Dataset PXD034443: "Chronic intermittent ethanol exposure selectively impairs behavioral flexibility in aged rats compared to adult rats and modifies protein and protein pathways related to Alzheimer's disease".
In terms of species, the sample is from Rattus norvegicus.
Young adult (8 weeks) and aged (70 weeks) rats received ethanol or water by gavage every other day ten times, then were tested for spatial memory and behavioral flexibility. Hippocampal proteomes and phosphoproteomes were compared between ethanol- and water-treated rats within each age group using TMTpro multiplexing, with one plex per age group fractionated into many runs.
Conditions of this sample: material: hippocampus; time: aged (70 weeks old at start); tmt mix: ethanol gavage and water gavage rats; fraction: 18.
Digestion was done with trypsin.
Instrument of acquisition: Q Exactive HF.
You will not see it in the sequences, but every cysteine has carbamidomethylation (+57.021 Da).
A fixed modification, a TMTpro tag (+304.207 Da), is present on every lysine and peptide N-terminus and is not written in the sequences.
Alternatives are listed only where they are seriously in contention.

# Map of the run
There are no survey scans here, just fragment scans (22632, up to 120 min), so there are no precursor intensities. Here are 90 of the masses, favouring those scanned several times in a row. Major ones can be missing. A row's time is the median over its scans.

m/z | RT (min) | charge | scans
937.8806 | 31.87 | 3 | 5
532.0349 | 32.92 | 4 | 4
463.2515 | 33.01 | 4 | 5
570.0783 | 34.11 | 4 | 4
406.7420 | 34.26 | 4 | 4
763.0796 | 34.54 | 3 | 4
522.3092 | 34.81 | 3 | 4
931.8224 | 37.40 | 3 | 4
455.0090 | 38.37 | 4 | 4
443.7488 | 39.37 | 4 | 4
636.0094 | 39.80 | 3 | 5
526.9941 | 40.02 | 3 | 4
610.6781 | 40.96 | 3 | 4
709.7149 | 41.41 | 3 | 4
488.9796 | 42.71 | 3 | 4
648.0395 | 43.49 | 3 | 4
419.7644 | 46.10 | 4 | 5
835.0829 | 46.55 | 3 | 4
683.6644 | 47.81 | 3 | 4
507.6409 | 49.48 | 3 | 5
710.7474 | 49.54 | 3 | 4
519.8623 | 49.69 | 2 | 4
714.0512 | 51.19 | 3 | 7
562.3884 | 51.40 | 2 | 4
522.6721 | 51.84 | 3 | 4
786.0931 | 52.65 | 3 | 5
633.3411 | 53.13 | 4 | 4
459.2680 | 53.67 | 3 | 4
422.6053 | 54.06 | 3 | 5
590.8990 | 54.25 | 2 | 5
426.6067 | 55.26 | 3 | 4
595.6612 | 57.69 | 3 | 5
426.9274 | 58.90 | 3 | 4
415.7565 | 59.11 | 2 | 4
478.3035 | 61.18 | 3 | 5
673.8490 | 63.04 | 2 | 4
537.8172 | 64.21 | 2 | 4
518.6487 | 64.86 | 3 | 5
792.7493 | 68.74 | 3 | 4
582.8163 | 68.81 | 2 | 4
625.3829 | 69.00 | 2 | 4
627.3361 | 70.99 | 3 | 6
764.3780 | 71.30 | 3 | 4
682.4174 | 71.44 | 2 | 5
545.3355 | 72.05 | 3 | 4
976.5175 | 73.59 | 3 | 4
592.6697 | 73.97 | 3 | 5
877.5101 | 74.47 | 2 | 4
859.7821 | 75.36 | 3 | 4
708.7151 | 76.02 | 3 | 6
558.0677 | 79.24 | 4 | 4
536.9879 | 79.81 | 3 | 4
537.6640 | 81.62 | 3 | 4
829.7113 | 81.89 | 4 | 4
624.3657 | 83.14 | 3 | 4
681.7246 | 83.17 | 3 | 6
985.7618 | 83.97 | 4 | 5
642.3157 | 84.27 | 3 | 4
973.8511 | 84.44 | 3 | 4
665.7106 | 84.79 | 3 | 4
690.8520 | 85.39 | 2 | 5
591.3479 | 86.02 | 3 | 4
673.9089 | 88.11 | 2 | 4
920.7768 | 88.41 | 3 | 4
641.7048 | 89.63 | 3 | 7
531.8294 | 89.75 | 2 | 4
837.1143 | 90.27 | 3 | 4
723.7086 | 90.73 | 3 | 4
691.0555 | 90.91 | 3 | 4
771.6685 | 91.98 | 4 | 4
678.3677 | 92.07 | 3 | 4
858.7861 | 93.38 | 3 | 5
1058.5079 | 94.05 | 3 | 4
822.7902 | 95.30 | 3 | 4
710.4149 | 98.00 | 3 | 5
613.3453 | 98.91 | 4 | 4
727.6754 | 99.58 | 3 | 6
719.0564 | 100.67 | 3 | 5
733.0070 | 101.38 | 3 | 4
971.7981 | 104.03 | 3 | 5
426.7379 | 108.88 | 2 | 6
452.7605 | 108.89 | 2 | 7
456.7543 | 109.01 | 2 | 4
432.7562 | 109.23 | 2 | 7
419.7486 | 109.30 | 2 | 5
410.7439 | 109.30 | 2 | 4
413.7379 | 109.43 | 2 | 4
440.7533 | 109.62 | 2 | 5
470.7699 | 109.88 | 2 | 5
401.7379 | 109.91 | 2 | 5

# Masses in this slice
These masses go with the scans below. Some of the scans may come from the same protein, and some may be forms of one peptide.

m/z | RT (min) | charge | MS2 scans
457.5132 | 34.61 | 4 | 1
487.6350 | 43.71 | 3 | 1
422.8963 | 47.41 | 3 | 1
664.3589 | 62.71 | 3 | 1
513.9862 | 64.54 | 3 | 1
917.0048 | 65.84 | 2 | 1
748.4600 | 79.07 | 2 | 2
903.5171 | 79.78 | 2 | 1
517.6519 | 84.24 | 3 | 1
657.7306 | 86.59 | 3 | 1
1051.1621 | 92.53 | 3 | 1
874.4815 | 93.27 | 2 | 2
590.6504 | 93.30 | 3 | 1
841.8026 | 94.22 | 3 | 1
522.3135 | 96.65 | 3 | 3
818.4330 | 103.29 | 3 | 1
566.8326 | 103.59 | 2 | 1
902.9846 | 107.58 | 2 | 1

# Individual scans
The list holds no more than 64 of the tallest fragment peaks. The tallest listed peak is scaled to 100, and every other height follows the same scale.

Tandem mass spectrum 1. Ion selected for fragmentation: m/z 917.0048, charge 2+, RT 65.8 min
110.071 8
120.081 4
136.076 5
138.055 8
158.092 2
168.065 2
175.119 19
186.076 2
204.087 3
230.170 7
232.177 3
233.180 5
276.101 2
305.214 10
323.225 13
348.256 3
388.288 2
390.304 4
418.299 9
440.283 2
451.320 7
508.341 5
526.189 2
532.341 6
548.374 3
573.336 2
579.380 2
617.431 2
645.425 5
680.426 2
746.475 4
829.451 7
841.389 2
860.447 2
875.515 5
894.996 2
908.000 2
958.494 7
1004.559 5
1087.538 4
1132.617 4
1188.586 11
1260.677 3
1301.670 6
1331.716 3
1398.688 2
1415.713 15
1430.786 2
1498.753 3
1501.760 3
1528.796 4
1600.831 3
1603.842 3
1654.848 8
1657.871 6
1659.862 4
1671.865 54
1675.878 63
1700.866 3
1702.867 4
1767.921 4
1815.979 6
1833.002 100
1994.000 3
Top hit: LNITEEQQAVLN(+0.98)R (very strong, 98%)
Matched peaks: y1 at 175.119; y5 at 573.336; y7 at 829.451; y8 at 958.494; y9 at 1087.538; y10 at 1188.586; y11 at 1301.670; y12 at 1415.713; b1 at 418.299; b2 at 532.341; b3 at 645.425; b4 at 746.475; b5 at 875.515; b6 at 1004.559; b7 at 1132.617; b8 at 1260.677; b9 at 1331.716; b10 at 1430.786; y1-NH3 at 158.092; y12-NH3 at 1398.688; a1 at 390.304; a3 at 617.431; prec-H2O²⁺ at 908.000; prec at 1833.002; intact tag at 305.214

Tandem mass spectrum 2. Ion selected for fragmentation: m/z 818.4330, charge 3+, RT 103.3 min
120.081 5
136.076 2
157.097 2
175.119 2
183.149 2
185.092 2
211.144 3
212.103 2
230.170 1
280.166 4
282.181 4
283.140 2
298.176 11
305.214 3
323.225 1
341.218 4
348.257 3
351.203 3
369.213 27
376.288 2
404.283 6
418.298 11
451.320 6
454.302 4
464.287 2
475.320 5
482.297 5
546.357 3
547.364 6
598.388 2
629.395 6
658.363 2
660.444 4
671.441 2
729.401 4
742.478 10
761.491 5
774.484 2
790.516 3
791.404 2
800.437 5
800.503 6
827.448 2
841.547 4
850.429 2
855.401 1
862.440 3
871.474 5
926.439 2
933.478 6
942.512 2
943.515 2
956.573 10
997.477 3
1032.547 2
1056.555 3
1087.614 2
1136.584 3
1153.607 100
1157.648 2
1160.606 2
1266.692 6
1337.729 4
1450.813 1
Top hit: LPNLVDMAAQVAAGM(+15.99)AYIER (very strong, 99%)
Matched peaks: y1 at 175.119; y7 at 855.401; y8 at 926.439; y9 at 997.477; b1 at 418.298; b3 at 629.395; b4 at 742.478; b5 at 841.547; b6 at 956.573; b7 at 1087.614; y7-CH4SO at 791.404; y8-CH4SO at 862.440; y9-CH4SO at 933.478; y10-CH4SO at 1032.547; y11-CH4SO at 1160.606; Y immonium at 136.076; intact tag at 305.214

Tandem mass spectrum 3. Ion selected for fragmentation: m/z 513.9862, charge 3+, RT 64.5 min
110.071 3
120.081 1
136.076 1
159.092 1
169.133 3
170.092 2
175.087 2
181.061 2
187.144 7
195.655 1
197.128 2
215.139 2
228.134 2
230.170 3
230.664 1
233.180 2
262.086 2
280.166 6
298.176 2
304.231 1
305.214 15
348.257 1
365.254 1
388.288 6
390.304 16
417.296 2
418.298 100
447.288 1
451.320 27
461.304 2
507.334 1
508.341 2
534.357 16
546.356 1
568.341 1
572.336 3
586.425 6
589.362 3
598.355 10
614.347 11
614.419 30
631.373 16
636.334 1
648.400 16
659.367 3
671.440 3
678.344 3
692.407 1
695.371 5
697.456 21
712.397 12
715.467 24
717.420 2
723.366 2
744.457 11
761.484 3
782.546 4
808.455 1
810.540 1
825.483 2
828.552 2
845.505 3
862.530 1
Top hit: IPVTLNM(+15.99)K (very strong, 99%)
Matched peaks: y1 at 451.320; y2 at 598.355; y3 at 712.397; y4 at 825.483; b1 at 418.298; b3 at 614.419; b4 at 715.467; b5 at 828.552; y2-CH4SO at 534.357; y3-CH4SO at 648.400; y3-NH3 at 695.371; y4-CH4SO at 761.484; y4-NH3 at 808.455; y5-CH4SO at 862.530; b4-H2O at 697.456; b5-H2O at 810.540; a1 at 390.304; a3 at 586.425; int. PV-CO at 169.133; int. TL-CO at 187.144; int. PV at 197.128; int. TL at 215.139; int. LN at 228.134; int. NM(+15.99) at 262.086; int. PVT-H2O at 280.166; int. PVT at 298.176; intact tag at 305.214

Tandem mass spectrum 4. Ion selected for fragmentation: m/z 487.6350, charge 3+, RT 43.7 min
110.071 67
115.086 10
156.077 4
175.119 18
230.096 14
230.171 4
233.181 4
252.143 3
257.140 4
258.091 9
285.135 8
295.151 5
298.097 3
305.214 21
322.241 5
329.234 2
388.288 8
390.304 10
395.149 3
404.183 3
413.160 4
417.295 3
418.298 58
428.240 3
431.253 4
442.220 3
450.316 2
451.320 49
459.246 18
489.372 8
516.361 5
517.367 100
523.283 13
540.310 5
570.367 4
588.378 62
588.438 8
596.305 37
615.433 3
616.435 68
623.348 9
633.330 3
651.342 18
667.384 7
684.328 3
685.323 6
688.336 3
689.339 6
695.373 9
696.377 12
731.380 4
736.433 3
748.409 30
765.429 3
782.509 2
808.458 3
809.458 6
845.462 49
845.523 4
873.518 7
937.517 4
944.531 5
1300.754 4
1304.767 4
Top hit: LVVPCHK (very strong, 99%)
Matched peaks: y1 at 451.320; y2 at 588.378; y3 at 748.409; y4 at 845.462; y5 at 944.531; b1 at 418.298; b2 at 517.367; b3 at 616.435; b5 at 873.518; y2-H2O at 570.367; y3-NH3 at 731.380; a1 at 390.304; a2 at 489.372; a3 at 588.438; a5 at 845.523; int. PC-CO at 230.096; int. PC at 258.091; int. CH at 298.097; int. PCH at 395.149; H immonium at 110.071; intact tag at 305.214

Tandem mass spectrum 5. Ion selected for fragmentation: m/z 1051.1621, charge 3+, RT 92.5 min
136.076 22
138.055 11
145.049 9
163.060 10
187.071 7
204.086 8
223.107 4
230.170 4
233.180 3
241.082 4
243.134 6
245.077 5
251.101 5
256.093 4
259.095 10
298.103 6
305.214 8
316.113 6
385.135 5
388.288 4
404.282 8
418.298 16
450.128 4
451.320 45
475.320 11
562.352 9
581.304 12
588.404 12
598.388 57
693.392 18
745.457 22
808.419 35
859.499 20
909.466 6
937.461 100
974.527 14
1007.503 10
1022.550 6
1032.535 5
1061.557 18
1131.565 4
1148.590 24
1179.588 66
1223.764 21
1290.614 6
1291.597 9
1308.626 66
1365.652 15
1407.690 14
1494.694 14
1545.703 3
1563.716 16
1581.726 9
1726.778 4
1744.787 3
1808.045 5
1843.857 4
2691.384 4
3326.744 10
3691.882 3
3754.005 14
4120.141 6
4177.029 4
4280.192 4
Top hit: IGSMDELEEGESYVCSSDNFFK (very strong, 99%)
Matched peaks: y1 at 451.320; y2 at 598.388; y3 at 745.457; y4 at 859.499; y5 at 974.527; y6 at 1061.557; y7 at 1148.590; y9 at 1407.690; b1 at 418.298; b2 at 475.320; b3 at 562.352; b4 at 693.392; b5 at 808.419; b6 at 937.461; b8 at 1179.588; b9 at 1308.626; b10 at 1365.652; b11 at 1494.694; b12 at 1581.726; b13 at 1744.787; b14 at 1843.857; y7-NH3 at 1131.565; y8-NH3 at 1291.597; b7-H2O at 1032.535; b9-H2O at 1290.614; b12-H2O at 1563.716; b13-H2O at 1726.778; a6 at 909.466; int. EG at 187.071; int. SY-CO at 223.107; int. EL at 243.134; int. DE at 245.077; int. SY at 251.101; int. EEG-H2O at 298.103; int. EEG at 316.113; int. CSSD at 450.128; Y immonium at 136.076; intact tag at 305.214

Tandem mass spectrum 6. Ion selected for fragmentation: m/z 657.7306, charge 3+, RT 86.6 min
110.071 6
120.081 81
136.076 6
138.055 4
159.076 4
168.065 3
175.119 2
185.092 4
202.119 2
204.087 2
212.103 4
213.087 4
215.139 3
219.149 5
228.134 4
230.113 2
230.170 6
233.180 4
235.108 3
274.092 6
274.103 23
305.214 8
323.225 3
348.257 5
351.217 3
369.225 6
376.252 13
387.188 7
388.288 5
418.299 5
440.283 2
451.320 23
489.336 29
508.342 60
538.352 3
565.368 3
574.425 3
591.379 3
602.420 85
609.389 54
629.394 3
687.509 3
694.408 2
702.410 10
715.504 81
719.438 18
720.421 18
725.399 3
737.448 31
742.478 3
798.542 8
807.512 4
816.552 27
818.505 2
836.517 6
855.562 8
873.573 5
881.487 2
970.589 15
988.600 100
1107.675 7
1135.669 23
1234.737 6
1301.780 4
Top hit: ALLLTGDFVQTGK (very strong, 99%)
Matched peaks: y1 at 451.320; y2 at 508.342; y3 at 609.389; y4 at 737.448; y4²⁺ at 369.225; y5 at 836.517; b1 at 376.252; b2 at 489.336; b3 at 602.420; b4 at 715.504; b5 at 816.552; b6 at 873.573; b7 at 988.600; b8 at 1135.669; b9 at 1234.737; y3-H2O at 591.379; y4-H2O at 719.438; y4-NH3 at 720.421; y5-H2O at 818.505; b5-H2O at 798.542; b6-H2O at 855.562; b7-H2O at 970.589; a1 at 348.257; a3 at 574.425; a4 at 687.509; a8 at 1107.675; int. TG at 159.076; int. QT-CO at 202.119; int. QT-H2O at 212.103; int. LT at 215.139; int. VQ at 228.134; int. QT at 230.113; int. TGD at 274.103; int. LTGD at 387.188; F immonium at 120.081; intact tag at 305.214

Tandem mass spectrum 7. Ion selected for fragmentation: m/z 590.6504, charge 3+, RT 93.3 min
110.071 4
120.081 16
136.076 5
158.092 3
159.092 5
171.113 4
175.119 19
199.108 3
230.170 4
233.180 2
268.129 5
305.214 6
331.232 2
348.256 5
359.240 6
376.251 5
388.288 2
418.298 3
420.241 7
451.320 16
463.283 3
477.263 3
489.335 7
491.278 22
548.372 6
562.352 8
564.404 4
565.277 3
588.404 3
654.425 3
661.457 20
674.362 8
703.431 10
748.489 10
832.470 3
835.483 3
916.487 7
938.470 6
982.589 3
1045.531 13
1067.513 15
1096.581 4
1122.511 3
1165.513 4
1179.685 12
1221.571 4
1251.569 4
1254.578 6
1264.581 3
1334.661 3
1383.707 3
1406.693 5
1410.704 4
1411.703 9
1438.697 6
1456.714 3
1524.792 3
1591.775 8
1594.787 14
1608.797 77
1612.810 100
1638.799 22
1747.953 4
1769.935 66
Top hit: ALVDELEWEIAR, carrying a sodium ion in place of a proton (+21.982 Da) at an undetermined site (strong, 90%)
Matched peaks: y1 at 175.119; y3 at 359.240; y5 at 674.362; y7 at 916.487; y8 at 1067.513; b1 at 376.251; b2 at 489.335; b3 at 588.404; b4 at 703.431; b7 at 1096.581; b9 at 1411.703; b10 at 1524.792; y1-NH3 at 158.092; y9-NH3 at 1165.513; y10-NH3 at 1264.581; a1 at 348.256; a9 at 1383.707; prec at 1769.935; W immonium at 159.092; intact tag at 305.214

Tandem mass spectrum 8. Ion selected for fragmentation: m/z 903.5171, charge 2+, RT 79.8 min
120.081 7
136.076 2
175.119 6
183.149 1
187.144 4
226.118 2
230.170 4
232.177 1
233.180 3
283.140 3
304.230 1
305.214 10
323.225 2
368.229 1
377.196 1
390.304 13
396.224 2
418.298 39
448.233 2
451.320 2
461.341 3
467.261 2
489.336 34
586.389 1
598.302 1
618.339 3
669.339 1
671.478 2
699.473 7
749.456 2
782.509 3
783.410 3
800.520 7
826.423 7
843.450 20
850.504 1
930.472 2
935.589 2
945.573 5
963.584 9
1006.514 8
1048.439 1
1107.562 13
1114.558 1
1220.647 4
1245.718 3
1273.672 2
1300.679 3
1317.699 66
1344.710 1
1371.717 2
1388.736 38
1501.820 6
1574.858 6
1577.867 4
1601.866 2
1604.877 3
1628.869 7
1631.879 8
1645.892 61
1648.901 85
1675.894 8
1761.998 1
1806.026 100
Top hit: LAPITYPQGLAMAR (very strong, 99%)
Matched peaks: y1 at 175.119; y3 at 377.196; y4 at 448.233; y6 at 618.339; y8 at 843.450; y9 at 1006.514; y10 at 1107.562; y11 at 1220.647; y12 at 1317.699; y13 at 1388.736; b1 at 418.298; b2 at 489.336; b3 at 586.389; b4 at 699.473; b5 at 800.520; b6 at 963.584; b9 at 1245.718; y8-NH3 at 826.423; y12-NH3 at 1300.679; y13-NH3 at 1371.717; b5-H2O at 782.509; b6-H2O at 945.573; a1 at 390.304; a2 at 461.341; a4 at 671.478; a6 at 935.589; prec at 1806.026; int. PQ at 226.118; int. PQG at 283.140; int. PQGL at 396.224; int. PQGLA at 467.261; int. PQGLAM at 598.302; Y immonium at 136.076; intact tag at 305.214

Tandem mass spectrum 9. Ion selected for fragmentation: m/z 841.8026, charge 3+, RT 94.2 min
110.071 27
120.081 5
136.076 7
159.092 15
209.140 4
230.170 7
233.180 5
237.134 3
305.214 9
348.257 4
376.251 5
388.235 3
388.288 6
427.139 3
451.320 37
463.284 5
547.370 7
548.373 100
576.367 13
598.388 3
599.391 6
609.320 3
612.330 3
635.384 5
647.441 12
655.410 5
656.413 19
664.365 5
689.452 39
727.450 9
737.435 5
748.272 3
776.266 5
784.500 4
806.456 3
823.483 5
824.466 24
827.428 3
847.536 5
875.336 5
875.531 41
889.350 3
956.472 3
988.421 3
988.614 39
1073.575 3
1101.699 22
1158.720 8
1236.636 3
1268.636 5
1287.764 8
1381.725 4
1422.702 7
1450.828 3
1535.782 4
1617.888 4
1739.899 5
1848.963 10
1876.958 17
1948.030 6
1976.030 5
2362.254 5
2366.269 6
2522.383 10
Top hit: ASILWLIGEYCEHVPK (very strong, 99%)
Matched peaks: y1 at 451.320; y2 at 548.373; y3 at 647.441; y4 at 784.500; y6 at 1073.575; y7 at 1236.636; y9 at 1422.702; y10 at 1535.782; y13 at 1948.030; b1 at 376.251; b2 at 463.284; b3 at 576.367; b4 at 689.452; b5 at 875.531; b6 at 988.614; b7 at 1101.699; b8 at 1158.720; b9 at 1287.764; b10 at 1450.828; b12 at 1739.899; b13 at 1876.958; b14 at 1976.030; a1 at 348.257; a5 at 847.536; a13 at 1848.963; int. HV-CO at 209.140; int. HV at 237.134; int. CEH at 427.139; H immonium at 110.071; Y immonium at 136.076; W immonium at 159.092; intact tag at 305.214

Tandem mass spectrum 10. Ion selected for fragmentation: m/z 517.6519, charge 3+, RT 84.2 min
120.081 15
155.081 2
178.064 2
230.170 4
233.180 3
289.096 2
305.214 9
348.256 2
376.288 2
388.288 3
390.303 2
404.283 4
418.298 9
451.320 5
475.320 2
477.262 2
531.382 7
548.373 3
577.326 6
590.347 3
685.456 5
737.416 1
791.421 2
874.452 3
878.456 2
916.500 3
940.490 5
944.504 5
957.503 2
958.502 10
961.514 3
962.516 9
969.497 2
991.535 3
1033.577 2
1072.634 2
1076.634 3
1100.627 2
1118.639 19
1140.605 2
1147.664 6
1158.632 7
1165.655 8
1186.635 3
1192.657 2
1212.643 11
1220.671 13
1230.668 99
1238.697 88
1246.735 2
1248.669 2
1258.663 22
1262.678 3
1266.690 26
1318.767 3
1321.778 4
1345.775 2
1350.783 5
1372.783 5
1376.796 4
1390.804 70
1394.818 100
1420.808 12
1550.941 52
Top hit: none found

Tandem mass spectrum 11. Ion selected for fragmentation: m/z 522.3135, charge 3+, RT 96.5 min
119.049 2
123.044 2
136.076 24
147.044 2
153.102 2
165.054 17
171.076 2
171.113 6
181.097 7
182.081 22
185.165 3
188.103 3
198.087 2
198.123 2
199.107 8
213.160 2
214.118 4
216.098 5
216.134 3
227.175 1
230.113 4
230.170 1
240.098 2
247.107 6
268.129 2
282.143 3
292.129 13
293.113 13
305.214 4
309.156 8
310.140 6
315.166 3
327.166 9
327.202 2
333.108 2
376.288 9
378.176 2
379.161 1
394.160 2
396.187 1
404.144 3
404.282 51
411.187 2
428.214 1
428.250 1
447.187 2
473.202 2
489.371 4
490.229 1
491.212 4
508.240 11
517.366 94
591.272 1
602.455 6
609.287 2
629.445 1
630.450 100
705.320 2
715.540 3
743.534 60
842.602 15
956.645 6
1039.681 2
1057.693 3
Top hit: VIILVNTPTQY (very strong, 99%)
Matched peaks: y1 at 182.081; y2 at 310.140; y3 at 411.187; y4 at 508.240; y5 at 609.287; b1 at 404.282; b2 at 517.366; b3 at 630.450; b4 at 743.534; b5 at 842.602; b6 at 956.645; b7 at 1057.693; y2-H2O at 292.129; y2-NH3 at 293.113; y3-NH3 at 394.160; y4-H2O at 490.229; y4-NH3 at 491.212; y5-H2O at 591.272; y6-H2O at 705.320; b7-H2O at 1039.681; a1 at 376.288; a2 at 489.371; a3 at 602.455; a4 at 715.540; int. TP-CO at 171.113; int. TP-H2O at 181.097; int. LV-CO at 185.165; int. NT-CO at 188.103; int. NT-H2O at 198.087; int. TP at 199.107; int. LV at 213.160; int. VN at 214.118; int. NT at 216.098; int. II at 227.175; int. TQ at 230.113; int. PTQ-H2O at 309.156; int. VNT at 315.166; int. PTQ at 327.166; int. LVN at 327.202; int. TPTQ at 428.214; int. LVNT at 428.250; Y immonium at 136.076; intact tag at 305.214

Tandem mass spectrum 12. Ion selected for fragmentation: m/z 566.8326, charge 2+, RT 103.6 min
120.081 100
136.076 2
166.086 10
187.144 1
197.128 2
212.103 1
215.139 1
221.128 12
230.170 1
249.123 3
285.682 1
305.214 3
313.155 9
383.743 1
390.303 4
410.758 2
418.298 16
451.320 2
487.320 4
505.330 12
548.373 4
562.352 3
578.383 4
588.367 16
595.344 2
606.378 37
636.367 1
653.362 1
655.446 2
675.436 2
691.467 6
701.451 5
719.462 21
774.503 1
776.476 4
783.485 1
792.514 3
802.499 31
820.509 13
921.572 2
Top hit: ISTLTFF (very strong, 99%)
Matched peaks: y1 at 166.086; y2 at 313.155; b1 at 418.298; b2 at 505.330; b3 at 606.378; b4 at 719.462; b5 at 820.509; b2-H2O at 487.320; b3-H2O at 588.367; b4-H2O at 701.451; b5-H2O at 802.499; a1 at 390.303; a3 at 578.383; a4 at 691.467; a5 at 792.514; int. TL-CO at 187.144; int. TL-H2O at 197.128; int. TL at 215.139; int. TF-CO at 221.128; int. TF at 249.123; F immonium at 120.081; intact tag at 305.214

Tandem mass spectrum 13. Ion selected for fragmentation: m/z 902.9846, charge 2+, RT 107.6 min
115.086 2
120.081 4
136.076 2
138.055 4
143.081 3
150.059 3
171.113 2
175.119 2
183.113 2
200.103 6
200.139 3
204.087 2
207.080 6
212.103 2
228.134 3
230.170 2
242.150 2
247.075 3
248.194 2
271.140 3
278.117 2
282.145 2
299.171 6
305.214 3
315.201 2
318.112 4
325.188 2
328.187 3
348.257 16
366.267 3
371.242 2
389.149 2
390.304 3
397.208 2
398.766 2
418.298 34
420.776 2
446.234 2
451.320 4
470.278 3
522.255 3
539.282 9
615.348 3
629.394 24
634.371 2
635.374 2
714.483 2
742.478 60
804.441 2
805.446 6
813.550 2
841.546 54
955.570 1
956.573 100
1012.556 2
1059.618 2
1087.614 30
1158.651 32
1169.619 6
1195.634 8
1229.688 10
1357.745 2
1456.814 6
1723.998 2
Relative to scan 2, the neutral mass is about 648.32 Da lighter. The peaks in common include scan 2's b1, b3, b4, b5, b6 and b7. Shifted by that mass: scan 2's y7 to 207.080 (y2 here), y8 to 278.117 (y3 here).
Top hit: LPNLVDMAAQVAAGM (very strong, 99%)
Matched peaks: y1 at 150.059; y2 at 207.080; y3 at 278.117; b1 at 418.298; b3 at 629.394; b4 at 742.478; b5 at 841.546; b6 at 956.573; b7 at 1087.614; b8 at 1158.651; b9 at 1229.688; b10 at 1357.745; b11 at 1456.814; a1 at 390.304; a4 at 714.483; a5 at 813.550; a7 at 1059.618; int. AA-CO at 115.086; int. AA at 143.081; int. VA at 171.113; int. AQ at 200.103; int. NL-CO at 200.139; int. PN at 212.103; int. NL at 228.134; int. VAA at 242.150; int. DM at 247.075; int. AAQ at 271.140; int. AQV at 299.171; int. DMA at 318.112; int. PNL at 325.188; int. LVD at 328.187; int. DMAA at 389.149; int. PNLVD at 539.282; intact tag at 305.214

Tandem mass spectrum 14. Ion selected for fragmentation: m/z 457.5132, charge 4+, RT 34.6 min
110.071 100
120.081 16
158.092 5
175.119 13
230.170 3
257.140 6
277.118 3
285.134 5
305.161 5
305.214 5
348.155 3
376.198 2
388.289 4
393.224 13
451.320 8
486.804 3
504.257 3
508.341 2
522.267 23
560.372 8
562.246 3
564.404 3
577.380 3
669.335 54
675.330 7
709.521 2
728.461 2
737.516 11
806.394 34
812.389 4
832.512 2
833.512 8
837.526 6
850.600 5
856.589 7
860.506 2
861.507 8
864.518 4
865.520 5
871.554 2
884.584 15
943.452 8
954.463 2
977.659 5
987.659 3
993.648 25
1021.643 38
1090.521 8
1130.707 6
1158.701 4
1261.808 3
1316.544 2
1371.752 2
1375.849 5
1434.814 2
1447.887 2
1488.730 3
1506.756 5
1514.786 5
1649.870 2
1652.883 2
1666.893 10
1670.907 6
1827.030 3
Top hit: KFHHFEAFR (very strong, 99%)
Matched peaks: y1 at 175.119; y3 at 393.224; y4 at 522.267; y5 at 669.335; y6 at 806.394; y7 at 943.452; y8 at 1090.521; b1 at 737.516; b2 at 884.584; b3 at 1021.643; b4 at 1158.701; b6 at 1434.814; y1-NH3 at 158.092; y2-NH3 at 305.161; y3-NH3 at 376.198; y4-H2O at 504.257; a1 at 709.521; a2 at 856.589; a3 at 993.648; a4 at 1130.707; prec at 1827.030; int. FH-CO at 257.140; int. FE at 277.118; int. FH at 285.134; int. FEA at 348.155; H immonium at 110.071; F immonium at 120.081; intact tag at 305.214

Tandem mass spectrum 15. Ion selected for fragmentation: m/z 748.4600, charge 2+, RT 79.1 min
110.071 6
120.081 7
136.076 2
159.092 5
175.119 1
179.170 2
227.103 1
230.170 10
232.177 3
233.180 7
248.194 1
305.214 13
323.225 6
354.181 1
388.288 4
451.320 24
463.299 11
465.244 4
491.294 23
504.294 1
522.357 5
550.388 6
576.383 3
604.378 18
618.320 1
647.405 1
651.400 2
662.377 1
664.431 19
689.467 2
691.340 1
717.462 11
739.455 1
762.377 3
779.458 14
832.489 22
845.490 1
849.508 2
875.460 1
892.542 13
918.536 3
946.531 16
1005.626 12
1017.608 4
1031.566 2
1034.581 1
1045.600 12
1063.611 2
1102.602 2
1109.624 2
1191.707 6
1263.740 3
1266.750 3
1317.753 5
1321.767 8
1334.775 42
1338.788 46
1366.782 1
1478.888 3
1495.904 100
Top hit: WLLDNVK (very strong, 99%)
Matched peaks: y1 at 451.320; y2 at 550.388; y3 at 664.431; y4 at 779.458; y5 at 892.542; y6 at 1005.626; b1 at 491.294; b2 at 604.378; b3 at 717.462; b4 at 832.489; b5 at 946.531; b6 at 1045.600; y3-NH3 at 647.405; a1 at 463.299; a2 at 576.383; a3 at 689.467; a5 at 918.536; a6 at 1017.608; prec-H2O²⁺ at 739.455; prec at 1495.904; W immonium at 159.092; intact tag at 305.214

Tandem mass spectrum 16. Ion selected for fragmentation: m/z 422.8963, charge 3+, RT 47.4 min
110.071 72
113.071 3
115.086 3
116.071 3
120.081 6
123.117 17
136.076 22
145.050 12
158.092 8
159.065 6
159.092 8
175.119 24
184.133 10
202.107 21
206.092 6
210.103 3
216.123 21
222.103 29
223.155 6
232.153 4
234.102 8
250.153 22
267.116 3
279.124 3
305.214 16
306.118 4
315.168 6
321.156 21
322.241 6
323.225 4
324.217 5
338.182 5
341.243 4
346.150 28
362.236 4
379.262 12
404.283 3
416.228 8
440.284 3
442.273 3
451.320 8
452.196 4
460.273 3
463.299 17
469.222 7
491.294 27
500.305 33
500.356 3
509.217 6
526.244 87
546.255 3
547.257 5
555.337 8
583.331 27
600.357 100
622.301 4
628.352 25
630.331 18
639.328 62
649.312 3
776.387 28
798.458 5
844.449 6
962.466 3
Top hit: WHLGMYR (very strong, 99%)
Matched peaks: y1 at 175.119; y2 at 338.182; y3 at 469.222; y4 at 526.244; y5 at 639.328; y6 at 776.387; b1 at 491.294; b2 at 628.352; b4 at 798.458; y1-NH3 at 158.092; y2-NH3 at 321.156; y3-NH3 at 452.196; y4-NH3 at 509.217; y5-NH3 at 622.301; a1 at 463.299; a2 at 600.357; H immonium at 110.071; Y immonium at 136.076; W immonium at 159.092; intact tag at 305.214

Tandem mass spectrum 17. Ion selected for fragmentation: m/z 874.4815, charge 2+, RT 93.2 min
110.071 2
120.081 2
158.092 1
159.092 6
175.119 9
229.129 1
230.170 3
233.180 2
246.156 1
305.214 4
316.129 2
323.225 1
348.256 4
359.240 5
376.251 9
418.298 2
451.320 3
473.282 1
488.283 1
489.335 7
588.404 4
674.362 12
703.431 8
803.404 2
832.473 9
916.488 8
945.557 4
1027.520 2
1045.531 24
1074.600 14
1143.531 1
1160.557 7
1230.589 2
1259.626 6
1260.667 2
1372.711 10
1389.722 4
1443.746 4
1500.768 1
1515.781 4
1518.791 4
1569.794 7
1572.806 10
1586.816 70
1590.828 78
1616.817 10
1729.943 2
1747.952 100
Compared with scan 7, this peptide measures about 21.98 Da lighter. Recurring here: scan 7's b1, b2, b3, b4, y1, y3, y5 and y7. Shifted by that mass: scan 7's b7 to 1074.600, b9 to 1389.722, y8 to 1045.531.
Top hit: ALVDELEWEIAR (very strong, 99%)
Matched peaks: y1 at 175.119; y2 at 246.156; y3 at 359.240; y4 at 488.283; y5 at 674.362; y6 at 803.404; y7 at 916.488; y8 at 1045.531; y9 at 1160.557; y10 at 1259.626; y11 at 1372.711; b1 at 376.251; b2 at 489.335; b3 at 588.404; b4 at 703.431; b5 at 832.473; b6 at 945.557; b7 at 1074.600; b8 at 1260.667; b9 at 1389.722; y1-NH3 at 158.092; y2-NH3 at 229.129; y8-H2O at 1027.520; y9-NH3 at 1143.531; a1 at 348.256; prec at 1747.952; W immonium at 159.092; intact tag at 305.214

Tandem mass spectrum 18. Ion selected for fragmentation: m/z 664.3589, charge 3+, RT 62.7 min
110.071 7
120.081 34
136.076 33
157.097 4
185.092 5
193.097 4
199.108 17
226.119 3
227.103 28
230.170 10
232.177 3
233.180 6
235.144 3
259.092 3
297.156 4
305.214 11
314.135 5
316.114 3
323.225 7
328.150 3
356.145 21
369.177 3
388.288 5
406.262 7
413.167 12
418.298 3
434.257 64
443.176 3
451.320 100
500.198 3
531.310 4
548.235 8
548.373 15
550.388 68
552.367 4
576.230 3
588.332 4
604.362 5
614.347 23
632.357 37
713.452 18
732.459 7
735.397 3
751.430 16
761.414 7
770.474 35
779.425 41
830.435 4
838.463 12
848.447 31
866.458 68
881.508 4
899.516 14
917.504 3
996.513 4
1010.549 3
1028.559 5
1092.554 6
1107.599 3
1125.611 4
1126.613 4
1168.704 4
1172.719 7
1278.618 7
Top hit: EPTFSPEEGYVK (very strong, 99%)
Matched peaks: y1 at 451.320; y2 at 550.388; y3 at 713.452; y4 at 770.474; y5 at 899.516; y6 at 1028.559; y7 at 1125.611; b1 at 434.257; b2 at 531.310; b3 at 632.357; b4 at 779.425; b5 at 866.458; b7 at 1092.554; b9 at 1278.618; y5-H2O at 881.508; y6-H2O at 1010.549; y7-H2O at 1107.599; b3-H2O at 614.347; b4-H2O at 761.414; b5-H2O at 848.447; a1 at 406.262; a3 at 604.362; a4 at 751.430; a5 at 838.463; int. SP-CO at 157.097; int. SP at 185.092; int. PT at 199.108; int. PE at 227.103; int. EE at 259.092; int. SPE at 314.135; int. EEG at 316.114; int. PEE at 356.145; int. PEEG at 413.167; int. SPEE at 443.176; int. PEEGY at 576.230; F immonium at 120.081; Y immonium at 136.076; intact tag at 305.214; y7+i at 1126.613

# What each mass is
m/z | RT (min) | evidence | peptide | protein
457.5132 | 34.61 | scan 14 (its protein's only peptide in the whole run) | KFHHFEAFR | Clvs2 (rests on one peptide)
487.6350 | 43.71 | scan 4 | LVVPCHK | Fyn
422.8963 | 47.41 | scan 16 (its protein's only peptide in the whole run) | WHLGMYR | Arsb (rests on one peptide)
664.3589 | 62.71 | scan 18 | EPTFSPEEGYVK | Eml1
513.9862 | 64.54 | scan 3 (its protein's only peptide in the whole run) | IPVTLNM(+15.99)K | Lypla2 (rests on one peptide)
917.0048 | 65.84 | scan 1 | LNITEEQQAVLN(+0.98)R | Eml1
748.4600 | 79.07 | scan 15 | WLLDNVK | Gk
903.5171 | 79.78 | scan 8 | LAPITYPQGLAMAR | a variant or close relative of Rac1
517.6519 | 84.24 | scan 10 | unknown | -
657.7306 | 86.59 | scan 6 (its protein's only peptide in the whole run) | ALLLTGDFVQTGK | Mrpl46 (rests on one peptide)
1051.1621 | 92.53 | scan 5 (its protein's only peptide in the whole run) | IGSMDELEEGESYVCSSDNFFK | Dcx (rests on one peptide)
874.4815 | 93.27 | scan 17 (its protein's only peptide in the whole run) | ALVDELEWEIAR | Cnpy2 (rests on one peptide)
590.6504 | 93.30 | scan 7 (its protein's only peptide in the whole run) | ALVDELEWEIAR, carrying a sodium ion in place of a proton (+21.982 Da) at an undetermined site | Cnpy2 (rests on one peptide)
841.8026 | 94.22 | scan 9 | ASILWLIGEYCEHVPK | Ap3b2
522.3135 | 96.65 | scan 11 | VIILVNTPTQY | Opcml
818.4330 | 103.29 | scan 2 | LPNLVDMAAQVAAGM(+15.99)AYIER | Fyn
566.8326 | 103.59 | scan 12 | ISTLTFF | Opcml
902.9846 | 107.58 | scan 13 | LPNLVDMAAQVAAGM | Fyn

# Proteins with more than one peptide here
- Scans 1 and 18: 2 peptides of Echinoderm microtubule-associated protein-like 1 (Eml1, Q4V8C3). These scans cover residues 66-78 and 176-187 of its 814 residues.
- Scans 2, 4 and 13: 3 peptides of Tyrosine-protein kinase Fyn (Fyn, Q62844). These scans cover residues 242-248 and 364-383 of its 537 residues.
- Scans 11 and 12: 2 peptides of Opioid-binding protein/cell adhesion molecule (Opcml, P32736). These scans cover residues 88-98 and 278-284 of its 345 residues.